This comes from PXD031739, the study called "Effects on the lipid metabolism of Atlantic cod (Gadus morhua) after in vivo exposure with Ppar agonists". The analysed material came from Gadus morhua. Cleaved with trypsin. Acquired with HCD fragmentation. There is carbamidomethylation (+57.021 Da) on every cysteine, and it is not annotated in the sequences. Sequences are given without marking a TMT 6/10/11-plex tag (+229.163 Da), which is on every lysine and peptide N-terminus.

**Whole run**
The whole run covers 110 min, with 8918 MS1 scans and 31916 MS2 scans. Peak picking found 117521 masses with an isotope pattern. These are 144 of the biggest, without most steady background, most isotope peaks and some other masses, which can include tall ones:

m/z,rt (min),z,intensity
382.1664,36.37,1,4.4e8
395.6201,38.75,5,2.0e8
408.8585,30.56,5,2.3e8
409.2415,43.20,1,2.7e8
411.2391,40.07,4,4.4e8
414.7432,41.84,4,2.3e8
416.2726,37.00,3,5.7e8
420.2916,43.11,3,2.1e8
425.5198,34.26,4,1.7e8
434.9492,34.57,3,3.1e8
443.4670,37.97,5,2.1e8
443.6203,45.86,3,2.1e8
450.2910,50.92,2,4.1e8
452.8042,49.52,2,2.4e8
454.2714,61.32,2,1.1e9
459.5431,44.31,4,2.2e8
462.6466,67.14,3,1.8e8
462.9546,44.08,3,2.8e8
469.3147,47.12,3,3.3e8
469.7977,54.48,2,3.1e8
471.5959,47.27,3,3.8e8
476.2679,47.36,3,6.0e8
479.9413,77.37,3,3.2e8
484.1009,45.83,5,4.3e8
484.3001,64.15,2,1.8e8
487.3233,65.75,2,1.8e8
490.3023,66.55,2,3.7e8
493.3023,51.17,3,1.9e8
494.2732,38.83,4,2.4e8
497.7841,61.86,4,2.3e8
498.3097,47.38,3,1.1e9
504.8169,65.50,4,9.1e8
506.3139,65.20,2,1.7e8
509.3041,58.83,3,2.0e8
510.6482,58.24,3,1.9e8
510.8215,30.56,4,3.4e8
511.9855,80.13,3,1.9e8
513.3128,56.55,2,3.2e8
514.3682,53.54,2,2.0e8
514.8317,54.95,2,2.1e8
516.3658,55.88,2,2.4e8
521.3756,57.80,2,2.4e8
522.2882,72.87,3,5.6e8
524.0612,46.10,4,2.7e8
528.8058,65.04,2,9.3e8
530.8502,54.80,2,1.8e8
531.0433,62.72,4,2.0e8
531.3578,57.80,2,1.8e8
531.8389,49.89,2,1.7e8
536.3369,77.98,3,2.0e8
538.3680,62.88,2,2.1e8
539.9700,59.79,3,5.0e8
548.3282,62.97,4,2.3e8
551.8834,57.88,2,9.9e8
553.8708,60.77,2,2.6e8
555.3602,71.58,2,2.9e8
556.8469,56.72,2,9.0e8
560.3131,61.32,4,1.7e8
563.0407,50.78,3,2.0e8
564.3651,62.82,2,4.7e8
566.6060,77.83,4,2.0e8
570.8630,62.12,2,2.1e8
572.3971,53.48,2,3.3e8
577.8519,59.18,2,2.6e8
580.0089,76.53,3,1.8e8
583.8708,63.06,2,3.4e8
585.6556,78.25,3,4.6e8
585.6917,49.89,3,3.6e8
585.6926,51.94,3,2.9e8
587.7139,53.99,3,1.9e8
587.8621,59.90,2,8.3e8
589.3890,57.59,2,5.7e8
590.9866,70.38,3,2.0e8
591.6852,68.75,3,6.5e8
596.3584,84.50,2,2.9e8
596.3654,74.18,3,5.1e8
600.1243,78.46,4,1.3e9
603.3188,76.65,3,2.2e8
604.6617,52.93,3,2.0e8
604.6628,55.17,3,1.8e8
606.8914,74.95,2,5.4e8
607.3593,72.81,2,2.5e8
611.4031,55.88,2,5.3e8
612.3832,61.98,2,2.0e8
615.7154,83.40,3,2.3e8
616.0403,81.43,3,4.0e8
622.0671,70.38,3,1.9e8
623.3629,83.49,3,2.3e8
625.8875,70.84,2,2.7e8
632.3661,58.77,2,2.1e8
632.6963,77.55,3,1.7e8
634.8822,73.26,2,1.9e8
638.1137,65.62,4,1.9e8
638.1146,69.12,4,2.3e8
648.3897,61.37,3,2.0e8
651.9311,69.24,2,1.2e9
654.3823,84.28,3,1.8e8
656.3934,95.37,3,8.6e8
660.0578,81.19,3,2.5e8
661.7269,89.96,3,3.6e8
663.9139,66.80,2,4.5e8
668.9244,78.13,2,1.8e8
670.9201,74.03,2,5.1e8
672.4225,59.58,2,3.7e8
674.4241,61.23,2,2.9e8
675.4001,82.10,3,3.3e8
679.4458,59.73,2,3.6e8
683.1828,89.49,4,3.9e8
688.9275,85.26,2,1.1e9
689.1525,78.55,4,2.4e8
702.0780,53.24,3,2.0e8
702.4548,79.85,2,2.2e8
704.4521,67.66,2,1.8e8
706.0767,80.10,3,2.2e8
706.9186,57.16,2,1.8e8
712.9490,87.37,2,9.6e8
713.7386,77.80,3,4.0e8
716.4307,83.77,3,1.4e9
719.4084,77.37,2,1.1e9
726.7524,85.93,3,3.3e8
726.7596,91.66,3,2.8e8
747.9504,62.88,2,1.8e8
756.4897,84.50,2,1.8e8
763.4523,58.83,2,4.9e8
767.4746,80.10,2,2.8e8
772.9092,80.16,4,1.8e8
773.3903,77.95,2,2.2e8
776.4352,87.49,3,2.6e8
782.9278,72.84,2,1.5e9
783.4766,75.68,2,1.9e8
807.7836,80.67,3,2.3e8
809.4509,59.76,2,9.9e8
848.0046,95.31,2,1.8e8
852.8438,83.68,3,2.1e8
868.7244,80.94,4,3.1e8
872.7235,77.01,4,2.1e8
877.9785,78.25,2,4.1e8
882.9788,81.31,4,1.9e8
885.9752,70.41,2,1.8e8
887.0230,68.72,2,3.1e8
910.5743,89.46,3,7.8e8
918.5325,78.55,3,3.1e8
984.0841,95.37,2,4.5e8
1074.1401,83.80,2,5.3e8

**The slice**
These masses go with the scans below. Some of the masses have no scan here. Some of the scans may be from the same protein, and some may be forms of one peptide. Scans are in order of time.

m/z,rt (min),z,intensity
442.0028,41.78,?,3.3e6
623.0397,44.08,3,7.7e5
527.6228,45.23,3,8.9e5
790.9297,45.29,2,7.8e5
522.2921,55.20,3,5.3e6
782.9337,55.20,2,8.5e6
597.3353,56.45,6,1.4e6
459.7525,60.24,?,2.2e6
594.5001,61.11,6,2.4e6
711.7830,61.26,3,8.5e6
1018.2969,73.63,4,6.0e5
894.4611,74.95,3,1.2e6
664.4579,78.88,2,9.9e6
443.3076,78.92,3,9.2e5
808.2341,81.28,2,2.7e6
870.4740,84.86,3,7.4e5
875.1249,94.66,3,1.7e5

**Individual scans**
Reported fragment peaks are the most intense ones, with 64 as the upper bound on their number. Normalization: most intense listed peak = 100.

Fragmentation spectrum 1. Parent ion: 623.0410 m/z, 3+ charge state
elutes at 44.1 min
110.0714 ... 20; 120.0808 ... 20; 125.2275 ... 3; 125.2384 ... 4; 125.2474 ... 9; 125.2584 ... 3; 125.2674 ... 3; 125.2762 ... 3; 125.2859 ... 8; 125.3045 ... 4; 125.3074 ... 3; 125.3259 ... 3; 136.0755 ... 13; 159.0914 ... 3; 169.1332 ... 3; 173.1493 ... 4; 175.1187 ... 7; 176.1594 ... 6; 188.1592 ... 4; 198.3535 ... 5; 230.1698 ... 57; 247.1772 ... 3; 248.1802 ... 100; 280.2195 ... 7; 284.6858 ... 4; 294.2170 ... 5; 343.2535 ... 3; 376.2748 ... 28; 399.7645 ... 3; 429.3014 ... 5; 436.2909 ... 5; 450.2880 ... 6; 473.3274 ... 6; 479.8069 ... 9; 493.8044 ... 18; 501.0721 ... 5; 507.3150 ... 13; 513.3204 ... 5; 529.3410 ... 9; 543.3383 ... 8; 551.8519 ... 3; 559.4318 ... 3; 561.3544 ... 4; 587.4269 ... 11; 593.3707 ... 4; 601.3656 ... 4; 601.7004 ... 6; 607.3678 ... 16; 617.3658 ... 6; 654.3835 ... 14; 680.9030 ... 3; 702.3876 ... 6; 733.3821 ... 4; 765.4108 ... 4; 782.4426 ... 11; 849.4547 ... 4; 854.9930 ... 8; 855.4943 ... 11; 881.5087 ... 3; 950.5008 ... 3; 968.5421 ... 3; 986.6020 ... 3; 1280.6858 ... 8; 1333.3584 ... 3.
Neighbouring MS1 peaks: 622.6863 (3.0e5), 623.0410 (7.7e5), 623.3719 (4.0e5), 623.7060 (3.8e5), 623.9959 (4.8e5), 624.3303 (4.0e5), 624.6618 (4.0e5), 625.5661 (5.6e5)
Peptide candidates:
1. KPNTSVQFMK (almost certain, 99%)
Source protein: Fatty acid synthase (A0A8C5A6L5)
Annotation: 376.2748: y1 | 507.3150: y2 | 654.3835: y3 | 782.4426: y4 | 881.5087: y5 | 968.5421: y6 | 1280.6858: y9 | 587.4269: b1 | 294.2170: b1^2+ | 399.7645: b3^2+ | 450.2880: b4^2+ | 986.6020: b5 | 493.8044: b5^2+ | 543.3383: b6^2+ | 607.3678: b7^2+ | 680.9030: b8^2+ | 765.4108: y4-NH3 | 559.4318: a1 | 617.3658: precursor-NH3^3+ | 120.0808: Imm-F | 230.1698: tag ion

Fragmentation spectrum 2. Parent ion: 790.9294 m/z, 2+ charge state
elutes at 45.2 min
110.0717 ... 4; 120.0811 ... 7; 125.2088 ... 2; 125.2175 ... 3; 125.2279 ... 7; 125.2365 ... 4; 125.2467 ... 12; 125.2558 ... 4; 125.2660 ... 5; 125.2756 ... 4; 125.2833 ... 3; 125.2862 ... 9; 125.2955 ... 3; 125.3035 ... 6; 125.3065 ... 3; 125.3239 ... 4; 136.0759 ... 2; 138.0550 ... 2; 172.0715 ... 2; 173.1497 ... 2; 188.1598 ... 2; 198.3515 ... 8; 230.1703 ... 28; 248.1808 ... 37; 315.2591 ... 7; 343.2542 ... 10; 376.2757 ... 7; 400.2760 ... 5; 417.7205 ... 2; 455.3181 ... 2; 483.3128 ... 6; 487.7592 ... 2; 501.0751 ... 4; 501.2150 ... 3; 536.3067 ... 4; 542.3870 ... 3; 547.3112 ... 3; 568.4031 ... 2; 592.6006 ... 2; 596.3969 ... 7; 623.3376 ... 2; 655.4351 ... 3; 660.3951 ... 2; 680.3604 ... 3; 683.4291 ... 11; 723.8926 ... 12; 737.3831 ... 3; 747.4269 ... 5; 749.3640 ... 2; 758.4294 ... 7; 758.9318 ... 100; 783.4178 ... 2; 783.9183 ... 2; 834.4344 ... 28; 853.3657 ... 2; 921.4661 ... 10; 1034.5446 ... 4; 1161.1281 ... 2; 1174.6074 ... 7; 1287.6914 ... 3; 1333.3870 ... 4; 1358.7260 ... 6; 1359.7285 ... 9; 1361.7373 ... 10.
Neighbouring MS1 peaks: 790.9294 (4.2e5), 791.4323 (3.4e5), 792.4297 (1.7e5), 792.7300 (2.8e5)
Peptide candidates:
1. LGM(+15.99)LSPGGSCK (almost certain, 99%)
Source protein: Fatty acid synthase (A0A8C5A6L5)
Annotation: 376.2757: y1 | 536.3067: y2 | 623.3376: y3 | 680.3604: y4 | 737.3831: y5 | 834.4344: y6 | 417.7205: y6^2+ | 921.4661: y7 | 1034.5446: y8 | 343.2542: b1 | 400.2760: b2 | 547.3112: b3 | 660.3951: b4 | 747.4269: b5 | 1174.6074: y10-CH4SO | 483.3128: b3-CH4SO | 596.3969: b4-CH4SO | 683.4291: b5-CH4SO | 315.2591: a1 | 758.9318: precursor-CH4SO^2+ | 230.1703: tag ion

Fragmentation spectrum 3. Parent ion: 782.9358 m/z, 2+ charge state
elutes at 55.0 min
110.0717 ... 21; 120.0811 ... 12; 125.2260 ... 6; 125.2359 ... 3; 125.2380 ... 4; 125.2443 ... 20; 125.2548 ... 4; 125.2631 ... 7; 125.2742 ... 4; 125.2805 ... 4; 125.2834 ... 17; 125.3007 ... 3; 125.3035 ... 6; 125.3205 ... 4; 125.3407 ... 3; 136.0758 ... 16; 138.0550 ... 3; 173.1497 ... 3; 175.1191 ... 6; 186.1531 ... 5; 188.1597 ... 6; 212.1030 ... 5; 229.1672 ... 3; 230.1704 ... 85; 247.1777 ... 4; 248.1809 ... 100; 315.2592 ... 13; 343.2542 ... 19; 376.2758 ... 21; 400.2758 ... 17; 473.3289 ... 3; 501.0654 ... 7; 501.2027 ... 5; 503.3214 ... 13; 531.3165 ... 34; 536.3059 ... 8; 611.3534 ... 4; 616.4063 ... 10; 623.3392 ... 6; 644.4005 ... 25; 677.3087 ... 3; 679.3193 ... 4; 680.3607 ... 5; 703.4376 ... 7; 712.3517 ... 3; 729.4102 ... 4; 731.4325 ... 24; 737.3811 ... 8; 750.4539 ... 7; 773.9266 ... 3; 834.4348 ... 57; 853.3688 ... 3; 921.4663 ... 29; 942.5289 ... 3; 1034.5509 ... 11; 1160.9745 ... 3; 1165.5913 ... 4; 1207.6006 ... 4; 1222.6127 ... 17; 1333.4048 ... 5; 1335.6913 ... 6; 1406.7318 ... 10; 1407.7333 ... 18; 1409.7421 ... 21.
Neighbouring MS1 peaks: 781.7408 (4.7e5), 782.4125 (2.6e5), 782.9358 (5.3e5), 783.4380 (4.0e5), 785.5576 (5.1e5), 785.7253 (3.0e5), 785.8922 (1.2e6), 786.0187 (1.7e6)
Against scan 2, the neutral mass is about 15.99 Da lighter. Shared peaks include scan 2's y1, y2, y3, y4, y5, y6, y7 and y8. Moved by the same mass: that scan's b3 to 531.3165, b4 to 644.4005, b5 to 731.4325.
Peptide candidates:
1. LGMLSPGGSCK (almost certain, 99%)
Source protein: Fatty acid synthase (A0A8C5A6L5)
Annotation: 376.2758: y1 | 536.3059: y2 | 623.3392: y3 | 680.3607: y4 | 737.3811: y5 | 834.4348: y6 | 921.4663: y7 | 1034.5509: y8 | 1165.5913: y9 | 1222.6127: y10 | 343.2542: b1 | 400.2758: b2 | 531.3165: b3 | 644.4005: b4 | 731.4325: b5 | 942.5289: b8 | 315.2592: a1 | 503.3214: a3 | 616.4063: a4 | 703.4376: a5 | 773.9266: precursor-H2O^2+ | 212.1030: int(PGG) | 230.1704: tag ion

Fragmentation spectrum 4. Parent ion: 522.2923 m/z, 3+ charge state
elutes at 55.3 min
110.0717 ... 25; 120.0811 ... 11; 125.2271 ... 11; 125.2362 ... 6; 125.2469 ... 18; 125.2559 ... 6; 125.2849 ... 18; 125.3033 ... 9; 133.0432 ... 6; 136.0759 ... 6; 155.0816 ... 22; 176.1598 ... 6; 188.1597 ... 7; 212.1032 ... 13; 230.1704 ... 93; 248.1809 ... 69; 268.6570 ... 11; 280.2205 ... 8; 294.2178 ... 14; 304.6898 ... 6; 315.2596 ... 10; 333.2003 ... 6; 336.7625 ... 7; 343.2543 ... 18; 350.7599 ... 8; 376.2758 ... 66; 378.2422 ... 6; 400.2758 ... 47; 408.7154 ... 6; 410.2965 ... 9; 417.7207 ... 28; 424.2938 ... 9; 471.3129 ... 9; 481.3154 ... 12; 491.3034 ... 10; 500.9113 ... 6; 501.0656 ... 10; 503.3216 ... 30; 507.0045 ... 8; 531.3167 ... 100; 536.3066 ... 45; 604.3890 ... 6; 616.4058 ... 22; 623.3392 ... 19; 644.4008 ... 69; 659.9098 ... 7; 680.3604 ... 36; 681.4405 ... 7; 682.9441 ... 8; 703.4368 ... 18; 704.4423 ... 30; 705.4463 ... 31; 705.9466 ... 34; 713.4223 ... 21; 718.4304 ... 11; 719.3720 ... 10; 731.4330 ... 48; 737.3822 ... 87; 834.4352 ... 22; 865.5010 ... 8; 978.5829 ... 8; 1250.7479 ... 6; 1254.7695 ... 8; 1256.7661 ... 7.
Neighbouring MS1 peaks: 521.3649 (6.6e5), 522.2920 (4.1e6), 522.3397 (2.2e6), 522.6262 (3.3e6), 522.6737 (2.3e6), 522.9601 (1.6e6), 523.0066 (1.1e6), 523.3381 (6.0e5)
Same neutral mass as scan 3, at another charge and at about the same time. Recurring here: scan 3's b4, b5, y1, y2, y3, y4, y5 and y6.
Peptide candidates:
1. LGMLSPGGSCK (almost certain, 99%)
Source protein: Fatty acid synthase (A0A8C5A6L5)
Annotation: 376.2758: y1 | 536.3066: y2 | 268.6570: y2^2+ | 623.3392: y3 | 680.3604: y4 | 737.3822: y5 | 834.4352: y6 | 417.7207: y6^2+ | 343.2543: b1 | 400.2758: b2 | 531.3167: b3 | 644.4008: b4 | 731.4330: b5 | 719.3720: y5-H2O | 408.7154: y6-H2O^2+ | 713.4223: b5-H2O | 315.2596: a1 | 503.3216: a3 | 616.4058: a4 | 703.4368: a5 | 155.0816: int(PG) | 212.1032: int(PGG) | 133.0432: Imm-C(cam) | 230.1704: tag ion

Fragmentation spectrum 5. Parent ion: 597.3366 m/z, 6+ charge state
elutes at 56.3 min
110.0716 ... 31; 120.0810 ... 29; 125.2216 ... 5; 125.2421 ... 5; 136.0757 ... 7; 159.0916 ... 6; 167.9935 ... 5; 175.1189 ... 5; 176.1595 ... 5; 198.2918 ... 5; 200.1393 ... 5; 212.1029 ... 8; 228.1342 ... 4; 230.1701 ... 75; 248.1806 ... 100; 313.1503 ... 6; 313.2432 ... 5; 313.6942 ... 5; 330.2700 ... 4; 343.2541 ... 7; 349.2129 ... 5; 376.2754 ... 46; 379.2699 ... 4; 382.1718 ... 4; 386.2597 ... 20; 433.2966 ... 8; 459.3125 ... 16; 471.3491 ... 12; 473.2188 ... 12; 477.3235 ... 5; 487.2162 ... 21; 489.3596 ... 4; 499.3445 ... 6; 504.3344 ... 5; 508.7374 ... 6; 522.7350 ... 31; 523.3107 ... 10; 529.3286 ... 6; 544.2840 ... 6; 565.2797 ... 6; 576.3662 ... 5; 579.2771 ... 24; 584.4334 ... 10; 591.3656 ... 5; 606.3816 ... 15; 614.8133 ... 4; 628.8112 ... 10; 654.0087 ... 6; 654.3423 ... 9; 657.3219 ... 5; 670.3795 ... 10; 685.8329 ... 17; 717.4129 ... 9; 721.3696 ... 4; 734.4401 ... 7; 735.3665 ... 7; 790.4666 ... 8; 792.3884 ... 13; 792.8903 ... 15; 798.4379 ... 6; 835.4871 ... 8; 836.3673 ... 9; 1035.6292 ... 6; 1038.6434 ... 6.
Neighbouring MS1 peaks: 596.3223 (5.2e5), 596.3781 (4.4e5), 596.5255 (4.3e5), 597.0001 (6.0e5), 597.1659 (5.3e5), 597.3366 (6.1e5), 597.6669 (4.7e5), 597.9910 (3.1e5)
Peptide candidates:
1. HGHCDHALVGGVNLLLKPNTSVQFM(+15.99)K selected as M+3 (highly likely, 95%)
Source protein: Fatty acid synthase (A0A8C5A6L5)
Annotation: 376.2754: y1 | 523.3107: y2 | 670.3795: y3 | 798.4379: y4 | 836.3673: b5 | 487.2162: b6^2+ | 522.7350: b7^2+ | 579.2771: b8^2+ | 628.8112: b9^2+ | 657.3219: b10^2+ | 685.8329: b11^2+ | 735.3665: b12^2+ | 792.3884: b13^2+ | 459.3125: y2-CH4SO | 606.3816: y3-CH4SO | 734.4401: y4-CH4SO | 313.1503: int(PNT) | 584.4334: int(LLK) | 110.0716: Imm-H | 120.0810: Imm-F | 230.1701: tag ion | 792.8903: b13^2+ 13C

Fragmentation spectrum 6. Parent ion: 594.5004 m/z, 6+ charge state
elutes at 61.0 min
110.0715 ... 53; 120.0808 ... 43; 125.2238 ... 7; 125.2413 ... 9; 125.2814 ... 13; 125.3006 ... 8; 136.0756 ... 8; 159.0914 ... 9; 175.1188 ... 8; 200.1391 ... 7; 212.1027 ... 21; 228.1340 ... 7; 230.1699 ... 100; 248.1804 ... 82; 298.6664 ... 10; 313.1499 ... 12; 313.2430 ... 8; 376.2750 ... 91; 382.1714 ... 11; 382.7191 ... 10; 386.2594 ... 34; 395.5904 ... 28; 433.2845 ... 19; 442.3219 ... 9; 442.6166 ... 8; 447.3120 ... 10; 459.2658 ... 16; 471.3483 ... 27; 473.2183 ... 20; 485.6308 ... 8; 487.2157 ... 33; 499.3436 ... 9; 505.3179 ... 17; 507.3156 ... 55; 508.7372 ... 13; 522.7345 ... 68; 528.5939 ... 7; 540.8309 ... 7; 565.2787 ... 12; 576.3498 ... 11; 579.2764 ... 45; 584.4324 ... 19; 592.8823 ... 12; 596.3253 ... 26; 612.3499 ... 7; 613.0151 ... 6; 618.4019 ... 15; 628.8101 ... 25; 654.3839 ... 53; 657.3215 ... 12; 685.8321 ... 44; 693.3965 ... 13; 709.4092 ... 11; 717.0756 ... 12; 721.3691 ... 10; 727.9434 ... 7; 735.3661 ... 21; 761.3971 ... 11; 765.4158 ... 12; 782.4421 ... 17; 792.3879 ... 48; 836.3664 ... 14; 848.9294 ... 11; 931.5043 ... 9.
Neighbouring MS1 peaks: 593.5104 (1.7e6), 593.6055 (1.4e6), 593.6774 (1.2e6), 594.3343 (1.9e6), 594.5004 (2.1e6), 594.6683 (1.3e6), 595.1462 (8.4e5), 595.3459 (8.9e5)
Peptide candidates:
1. HGHCDHALVGGVNLLLKPNTSVQFMK selected as M+2 (highly likely, 95%)
Source protein: Fatty acid synthase (A0A8C5A6L5)
Annotation: 376.2750: y1 | 507.3156: y2 | 654.3839: y3 | 782.4421: y4 | 836.3664: b5 | 487.2157: b6^2+ | 522.7345: b7^2+ | 579.2764: b8^2+ | 628.8101: b9^2+ | 657.3215: b10^2+ | 685.8321: b11^2+ | 735.3661: b12^2+ | 792.3879: b13^2+ | 528.5939: b13^3+ | 848.9294: b14^2+ | 765.4158: y4-NH3 | 200.1391: int(NL-CO) | 212.1027: int(PN) | 228.1340: int(NL) | 313.1499: int(PNT) | 471.3483: int(LK) | 584.4324: int(LLK) | 110.0715: Imm-H | 120.0808: Imm-F | 230.1699: tag ion

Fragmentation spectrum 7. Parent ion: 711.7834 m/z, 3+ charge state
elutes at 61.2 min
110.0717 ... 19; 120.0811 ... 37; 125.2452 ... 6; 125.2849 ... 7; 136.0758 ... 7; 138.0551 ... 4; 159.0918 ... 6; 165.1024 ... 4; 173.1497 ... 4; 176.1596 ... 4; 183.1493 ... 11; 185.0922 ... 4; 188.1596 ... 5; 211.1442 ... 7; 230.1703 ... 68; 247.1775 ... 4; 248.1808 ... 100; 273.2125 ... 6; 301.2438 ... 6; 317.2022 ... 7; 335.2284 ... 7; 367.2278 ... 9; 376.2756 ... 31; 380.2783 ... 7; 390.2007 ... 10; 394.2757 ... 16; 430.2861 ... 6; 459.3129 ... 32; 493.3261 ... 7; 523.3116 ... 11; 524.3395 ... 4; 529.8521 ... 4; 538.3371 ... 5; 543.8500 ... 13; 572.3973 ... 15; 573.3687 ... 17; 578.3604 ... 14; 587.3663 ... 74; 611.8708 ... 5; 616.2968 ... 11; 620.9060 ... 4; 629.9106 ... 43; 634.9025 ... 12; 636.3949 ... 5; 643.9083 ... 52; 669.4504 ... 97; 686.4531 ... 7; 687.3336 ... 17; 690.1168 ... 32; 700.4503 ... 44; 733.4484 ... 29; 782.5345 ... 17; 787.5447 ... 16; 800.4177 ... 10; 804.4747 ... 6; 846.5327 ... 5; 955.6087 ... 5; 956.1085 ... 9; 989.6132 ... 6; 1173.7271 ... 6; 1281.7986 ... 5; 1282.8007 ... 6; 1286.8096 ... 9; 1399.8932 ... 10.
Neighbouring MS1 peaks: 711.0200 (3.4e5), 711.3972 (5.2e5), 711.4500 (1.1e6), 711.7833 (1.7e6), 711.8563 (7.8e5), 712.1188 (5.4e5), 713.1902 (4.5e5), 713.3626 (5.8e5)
Peptide candidates:
1. SLKPTTSILPLM(+15.99)K selected as M+1 (almost certain, 99%)
Source protein: Fatty acid synthase (A0A8C5A6L5)
Annotation: 376.2756: y1 | 523.3116: y2 | 636.3949: y3 | 733.4484: y4 | 367.2278: y4^2+ | 846.5327: y5 | 317.2022: b1 | 430.2861: b2 | 787.5447: b3 | 394.2757: b3^2+ | 493.3261: b5^2+ | 543.8500: b6^2+ | 1173.7271: b7 | 587.3663: b7^2+ | 1286.8096: b8 | 643.9083: b8^2+ | 1399.8932: b9 | 700.4503: b9^2+ | 459.3129: y2-CH4SO | 572.3973: y3-CH4SO | 669.4504: y4-CH4SO | 335.2284: y4-CH4SO^2+ | 782.5345: y5-CH4SO | 1281.7986: y10-CH4SO | 578.3604: b7-H2O^2+ | 634.9025: b8-H2O^2+ | 690.1168: precursor-CH4SO^3+ | 230.1703: tag ion | 1282.8007: y10-CH4SO 13C

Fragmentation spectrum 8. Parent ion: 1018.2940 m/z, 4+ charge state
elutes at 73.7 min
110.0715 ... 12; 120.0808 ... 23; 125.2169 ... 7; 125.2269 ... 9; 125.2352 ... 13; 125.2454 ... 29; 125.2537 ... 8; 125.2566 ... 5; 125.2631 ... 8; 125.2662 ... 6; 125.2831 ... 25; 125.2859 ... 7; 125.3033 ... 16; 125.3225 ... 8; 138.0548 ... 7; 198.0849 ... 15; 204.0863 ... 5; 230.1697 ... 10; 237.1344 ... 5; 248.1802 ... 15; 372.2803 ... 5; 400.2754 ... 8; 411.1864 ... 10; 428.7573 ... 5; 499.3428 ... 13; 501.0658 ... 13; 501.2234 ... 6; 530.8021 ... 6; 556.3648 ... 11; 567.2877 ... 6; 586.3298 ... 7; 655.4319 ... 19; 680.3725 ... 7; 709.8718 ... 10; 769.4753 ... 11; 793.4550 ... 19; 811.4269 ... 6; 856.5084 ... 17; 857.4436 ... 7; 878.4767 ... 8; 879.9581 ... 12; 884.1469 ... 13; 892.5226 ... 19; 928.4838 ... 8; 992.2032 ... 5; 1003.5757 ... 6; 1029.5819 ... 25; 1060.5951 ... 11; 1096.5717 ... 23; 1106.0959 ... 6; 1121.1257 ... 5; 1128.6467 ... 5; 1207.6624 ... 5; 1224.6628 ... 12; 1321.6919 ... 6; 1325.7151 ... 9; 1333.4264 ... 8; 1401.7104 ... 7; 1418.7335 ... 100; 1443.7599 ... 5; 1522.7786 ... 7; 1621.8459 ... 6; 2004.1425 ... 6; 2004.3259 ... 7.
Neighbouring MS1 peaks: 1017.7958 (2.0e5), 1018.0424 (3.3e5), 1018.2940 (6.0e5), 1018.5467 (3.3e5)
Peptide candidates:
1. GIVGVNSFGFGGSNVHVILRPPTDPPQPAAAAEVASGPR selected as M+2 (almost certain, 99%)
Source protein: Fatty acid synthase (A0A8C5A6L5)
Annotation: 586.3298: y6 | 857.4436: y9 | 928.4838: y10 | 1096.5717: y12 | 1418.7335: y15 | 709.8718: y15^2+ | 1106.0959: y22^2+ | 400.2754: b2 | 499.3428: b3 | 556.3648: b4 | 655.4319: b5 | 769.4753: b6 | 856.5084: b7 | 1003.5757: b8 | 1060.5951: b9 | 1207.6624: b10 | 1522.7786: b14 | 1621.8459: b15 | 879.9581: b16^2+ | 1325.7151: b24^2+ | 884.1469: b24^3+ | 1401.7104: y15-NH3 | 372.2803: a2 | 237.1344: int(VH) | 411.1864: int(PPTD) | 110.0715: Imm-H | 120.0808: Imm-F | 230.1697: tag ion

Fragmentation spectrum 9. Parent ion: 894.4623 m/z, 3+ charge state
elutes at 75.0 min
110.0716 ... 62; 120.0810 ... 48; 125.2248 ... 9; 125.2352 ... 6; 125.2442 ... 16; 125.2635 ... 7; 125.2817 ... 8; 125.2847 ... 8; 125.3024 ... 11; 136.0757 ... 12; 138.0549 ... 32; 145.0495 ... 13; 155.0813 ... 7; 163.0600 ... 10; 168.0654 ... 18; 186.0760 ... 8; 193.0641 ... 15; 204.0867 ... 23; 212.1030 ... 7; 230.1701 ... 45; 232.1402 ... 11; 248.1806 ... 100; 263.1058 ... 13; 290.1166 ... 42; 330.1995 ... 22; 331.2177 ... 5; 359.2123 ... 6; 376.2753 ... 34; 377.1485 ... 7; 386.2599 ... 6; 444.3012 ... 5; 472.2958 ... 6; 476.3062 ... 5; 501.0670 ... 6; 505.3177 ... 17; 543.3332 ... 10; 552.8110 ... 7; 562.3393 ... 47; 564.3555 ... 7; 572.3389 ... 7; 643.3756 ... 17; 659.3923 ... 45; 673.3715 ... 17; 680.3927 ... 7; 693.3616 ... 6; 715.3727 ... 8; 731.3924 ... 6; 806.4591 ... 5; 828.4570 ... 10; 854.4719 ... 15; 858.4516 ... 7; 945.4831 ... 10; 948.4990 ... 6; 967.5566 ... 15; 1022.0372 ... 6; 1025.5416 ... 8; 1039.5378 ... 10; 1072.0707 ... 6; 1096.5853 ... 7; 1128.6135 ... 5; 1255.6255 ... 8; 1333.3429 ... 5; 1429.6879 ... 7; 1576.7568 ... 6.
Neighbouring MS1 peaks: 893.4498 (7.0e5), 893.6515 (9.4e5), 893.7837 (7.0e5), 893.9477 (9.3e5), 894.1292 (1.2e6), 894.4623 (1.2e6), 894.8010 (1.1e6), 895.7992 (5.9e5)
Peptide candidates:
1. GVWAPNLHFSSPNTDIPALSDGR selected as M+1 (almost certain, 98%)
Source protein: Fatty acid synthase (A0A8C5A6L5)
Annotation: 232.1402: y2 | 715.3727: y7 | 828.4570: y8 | 1255.6255: y12 | 1429.6879: y14 | 1576.7568: y15 | 386.2599: b2 | 572.3389: b3 | 643.3756: b4 | 854.4719: b6 | 967.5566: b7 | 552.8110: b8^2+ | 110.0716: Imm-H | 120.0810: Imm-F | 230.1701: tag ion

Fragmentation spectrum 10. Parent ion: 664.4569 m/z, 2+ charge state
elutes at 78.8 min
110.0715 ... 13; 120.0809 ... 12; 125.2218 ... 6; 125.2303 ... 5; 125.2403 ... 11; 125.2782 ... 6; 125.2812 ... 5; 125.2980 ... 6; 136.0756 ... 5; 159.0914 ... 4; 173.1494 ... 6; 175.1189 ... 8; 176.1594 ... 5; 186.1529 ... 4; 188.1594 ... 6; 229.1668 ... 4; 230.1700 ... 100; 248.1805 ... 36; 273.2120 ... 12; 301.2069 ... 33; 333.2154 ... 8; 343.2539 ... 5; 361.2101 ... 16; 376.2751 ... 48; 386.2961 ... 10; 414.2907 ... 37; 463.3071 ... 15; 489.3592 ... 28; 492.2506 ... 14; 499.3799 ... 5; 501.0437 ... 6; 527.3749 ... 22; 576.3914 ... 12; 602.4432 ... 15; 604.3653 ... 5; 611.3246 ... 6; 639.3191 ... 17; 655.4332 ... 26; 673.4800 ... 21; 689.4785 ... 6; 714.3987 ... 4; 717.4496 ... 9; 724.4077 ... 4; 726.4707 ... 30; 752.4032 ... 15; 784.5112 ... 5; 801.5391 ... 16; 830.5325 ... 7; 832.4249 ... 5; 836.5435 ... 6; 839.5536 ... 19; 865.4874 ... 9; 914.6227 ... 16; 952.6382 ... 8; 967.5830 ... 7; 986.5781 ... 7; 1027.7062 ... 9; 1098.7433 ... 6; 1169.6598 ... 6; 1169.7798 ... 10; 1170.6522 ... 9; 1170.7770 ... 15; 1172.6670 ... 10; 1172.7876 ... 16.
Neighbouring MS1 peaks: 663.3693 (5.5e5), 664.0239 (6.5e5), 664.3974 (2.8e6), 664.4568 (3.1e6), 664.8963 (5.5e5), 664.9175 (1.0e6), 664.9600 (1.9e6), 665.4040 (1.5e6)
Peptide candidates:
1. ALLQAILK (almost certain, 99%)
Source protein: Fatty acid synthase (A0A8C5A6L5)
Annotation: 376.2751: y1 | 489.3592: y2 | 602.4432: y3 | 673.4800: y4 | 801.5391: y5 | 914.6227: y6 | 1027.7062: y7 | 301.2069: b1 | 414.2907: b2 | 527.3749: b3 | 655.4332: b4 | 726.4707: b5 | 839.5536: b6 | 952.6382: b7 | 784.5112: y5-NH3 | 273.2120: a1 | 386.2961: a2 | 499.3799: a3 | 230.1700: tag ion

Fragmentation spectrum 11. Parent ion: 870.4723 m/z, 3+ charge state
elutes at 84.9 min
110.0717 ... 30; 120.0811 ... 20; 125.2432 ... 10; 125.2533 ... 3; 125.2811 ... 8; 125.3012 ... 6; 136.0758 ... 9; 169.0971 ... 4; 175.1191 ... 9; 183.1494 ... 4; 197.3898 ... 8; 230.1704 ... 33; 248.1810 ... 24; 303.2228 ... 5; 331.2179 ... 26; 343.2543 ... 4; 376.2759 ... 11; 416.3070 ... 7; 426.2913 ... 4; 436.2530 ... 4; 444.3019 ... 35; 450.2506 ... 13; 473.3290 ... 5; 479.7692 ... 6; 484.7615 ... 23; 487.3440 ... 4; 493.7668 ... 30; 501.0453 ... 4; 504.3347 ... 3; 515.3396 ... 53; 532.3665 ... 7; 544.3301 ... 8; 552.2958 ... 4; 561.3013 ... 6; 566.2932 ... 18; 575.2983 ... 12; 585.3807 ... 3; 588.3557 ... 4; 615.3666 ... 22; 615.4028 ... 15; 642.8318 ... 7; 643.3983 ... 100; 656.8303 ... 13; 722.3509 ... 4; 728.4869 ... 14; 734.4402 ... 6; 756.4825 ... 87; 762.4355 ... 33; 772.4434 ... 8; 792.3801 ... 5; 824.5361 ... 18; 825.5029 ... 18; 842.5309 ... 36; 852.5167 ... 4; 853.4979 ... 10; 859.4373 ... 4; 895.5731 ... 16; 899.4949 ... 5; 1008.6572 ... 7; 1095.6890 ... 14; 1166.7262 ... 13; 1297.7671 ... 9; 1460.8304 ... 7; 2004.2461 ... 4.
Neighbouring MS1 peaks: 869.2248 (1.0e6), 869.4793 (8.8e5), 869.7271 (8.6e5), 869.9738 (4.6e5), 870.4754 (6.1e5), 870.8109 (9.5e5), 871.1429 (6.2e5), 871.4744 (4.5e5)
Peptide candidates:
1. SAGVAFHSYYMASIAPALLAALR (almost certain, 99%)
Source protein: Fatty acid synthase (A0A8C5A6L5)
Annotation: 175.1191: y1 | 824.5361: y8 | 895.5731: y9 | 1008.6572: y10 | 1095.6890: y11 | 1166.7262: y12 | 1297.7671: y13 | 1460.8304: y14 | 544.3301: b4 | 615.3666: b5 | 762.4355: b6 | 899.4949: b7 | 450.2506: b7^2+ | 493.7668: b8^2+ | 575.2983: b9^2+ | 656.8303: b10^2+ | 722.3509: b11^2+ | 484.7615: b8-H2O^2+ | 566.2932: b9-H2O^2+ | 792.3801: b13-H2O^2+ | 734.4402: a6 | 110.0717: Imm-H | 120.0811: Imm-F | 136.0758: Imm-Y | 230.1704: tag ion

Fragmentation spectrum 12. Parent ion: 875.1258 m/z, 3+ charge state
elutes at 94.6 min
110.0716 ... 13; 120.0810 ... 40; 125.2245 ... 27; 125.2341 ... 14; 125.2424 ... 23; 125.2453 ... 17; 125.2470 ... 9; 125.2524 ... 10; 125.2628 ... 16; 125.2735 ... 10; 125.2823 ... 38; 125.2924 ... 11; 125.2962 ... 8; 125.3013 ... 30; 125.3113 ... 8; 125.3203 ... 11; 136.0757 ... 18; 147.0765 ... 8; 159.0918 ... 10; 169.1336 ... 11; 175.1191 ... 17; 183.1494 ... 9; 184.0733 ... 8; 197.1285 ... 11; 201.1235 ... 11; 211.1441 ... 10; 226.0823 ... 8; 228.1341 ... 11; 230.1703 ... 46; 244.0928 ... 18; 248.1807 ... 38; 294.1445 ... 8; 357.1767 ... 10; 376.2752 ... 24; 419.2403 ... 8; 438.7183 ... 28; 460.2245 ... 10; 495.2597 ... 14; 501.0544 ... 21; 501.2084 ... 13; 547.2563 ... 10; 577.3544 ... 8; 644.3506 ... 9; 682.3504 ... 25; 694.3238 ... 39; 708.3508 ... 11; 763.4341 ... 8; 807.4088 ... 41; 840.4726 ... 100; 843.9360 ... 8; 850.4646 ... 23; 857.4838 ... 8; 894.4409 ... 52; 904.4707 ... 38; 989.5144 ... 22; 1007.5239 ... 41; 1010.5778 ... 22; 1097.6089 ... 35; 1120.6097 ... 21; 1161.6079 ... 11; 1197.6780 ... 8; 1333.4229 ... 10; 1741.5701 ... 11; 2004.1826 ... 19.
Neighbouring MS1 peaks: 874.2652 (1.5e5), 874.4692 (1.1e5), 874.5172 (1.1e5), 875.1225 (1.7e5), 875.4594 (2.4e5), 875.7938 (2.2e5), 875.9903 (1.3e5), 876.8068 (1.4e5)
Peptide candidates:
1. DDSFLSLLNEVSGLPVAAM(+15.99)PFR (almost certain, 99%)
Source protein: Fatty acid synthase (A0A8C5A6L5)
Annotation: 175.1191: y1 | 419.2403: y3 | 708.3508: y6 | 904.4707: y8 | 1161.6079: y11 | 460.2245: b2 | 547.2563: b3 | 694.3238: b4 | 807.4088: b5 | 894.4409: b6 | 1007.5239: b7 | 1120.6097: b8 | 644.3506: y6-CH4SO | 840.4726: y8-CH4SO | 1010.5778: y10-CH4SO | 1097.6089: y11-CH4SO | 989.5144: b7-H2O | 357.1767: int(LNE) | 120.0810: Imm-F | 230.1703: tag ion

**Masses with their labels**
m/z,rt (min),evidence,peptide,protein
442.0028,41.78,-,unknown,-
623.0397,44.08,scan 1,KPNTSVQFMK,Fatty acid synthase (A0A8C5A6L5)
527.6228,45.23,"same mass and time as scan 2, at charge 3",LGM(+15.99)LSPGGSCK,Fatty acid synthase (A0A8C5A6L5)
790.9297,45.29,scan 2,LGM(+15.99)LSPGGSCK,Fatty acid synthase (A0A8C5A6L5)
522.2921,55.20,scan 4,LGMLSPGGSCK,Fatty acid synthase (A0A8C5A6L5)
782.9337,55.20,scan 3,LGMLSPGGSCK,Fatty acid synthase (A0A8C5A6L5)
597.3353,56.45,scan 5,HGHCDHALVGGVNLLLKPNTSVQFM(+15.99)K selected as M+3,Fatty acid synthase (A0A8C5A6L5)
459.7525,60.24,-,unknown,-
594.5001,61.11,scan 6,HGHCDHALVGGVNLLLKPNTSVQFMK selected as M+2,Fatty acid synthase (A0A8C5A6L5)
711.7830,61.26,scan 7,SLKPTTSILPLM(+15.99)K selected as M+1,Fatty acid synthase (A0A8C5A6L5)
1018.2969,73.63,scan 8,GIVGVNSFGFGGSNVHVILRPPTDPPQPAAAAEVASGPR selected as M+2,Fatty acid synthase (A0A8C5A6L5)
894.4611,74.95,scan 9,GVWAPNLHFSSPNTDIPALSDGR selected as M+1,Fatty acid synthase (A0A8C5A6L5)
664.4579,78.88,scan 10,ALLQAILK,Fatty acid synthase (A0A8C5A6L5)
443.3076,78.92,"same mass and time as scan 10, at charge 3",ALLQAILK,Fatty acid synthase (A0A8C5A6L5)
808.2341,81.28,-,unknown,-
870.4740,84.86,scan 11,SAGVAFHSYYMASIAPALLAALR,Fatty acid synthase (A0A8C5A6L5)
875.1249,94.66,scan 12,DDSFLSLLNEVSGLPVAAM(+15.99)PFR,Fatty acid synthase (A0A8C5A6L5)

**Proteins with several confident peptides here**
- Scans 1, 2, 3, 4, 5, 6, 7, 8, 9, 10, 11 and 12: 9 peptides of Fatty acid synthase (A0A8C5A6L5). These scans cover residues 177-213, 351-373, 386-424, 449-470, 679-701, 767-774 and 776-788 of its 2532 residues.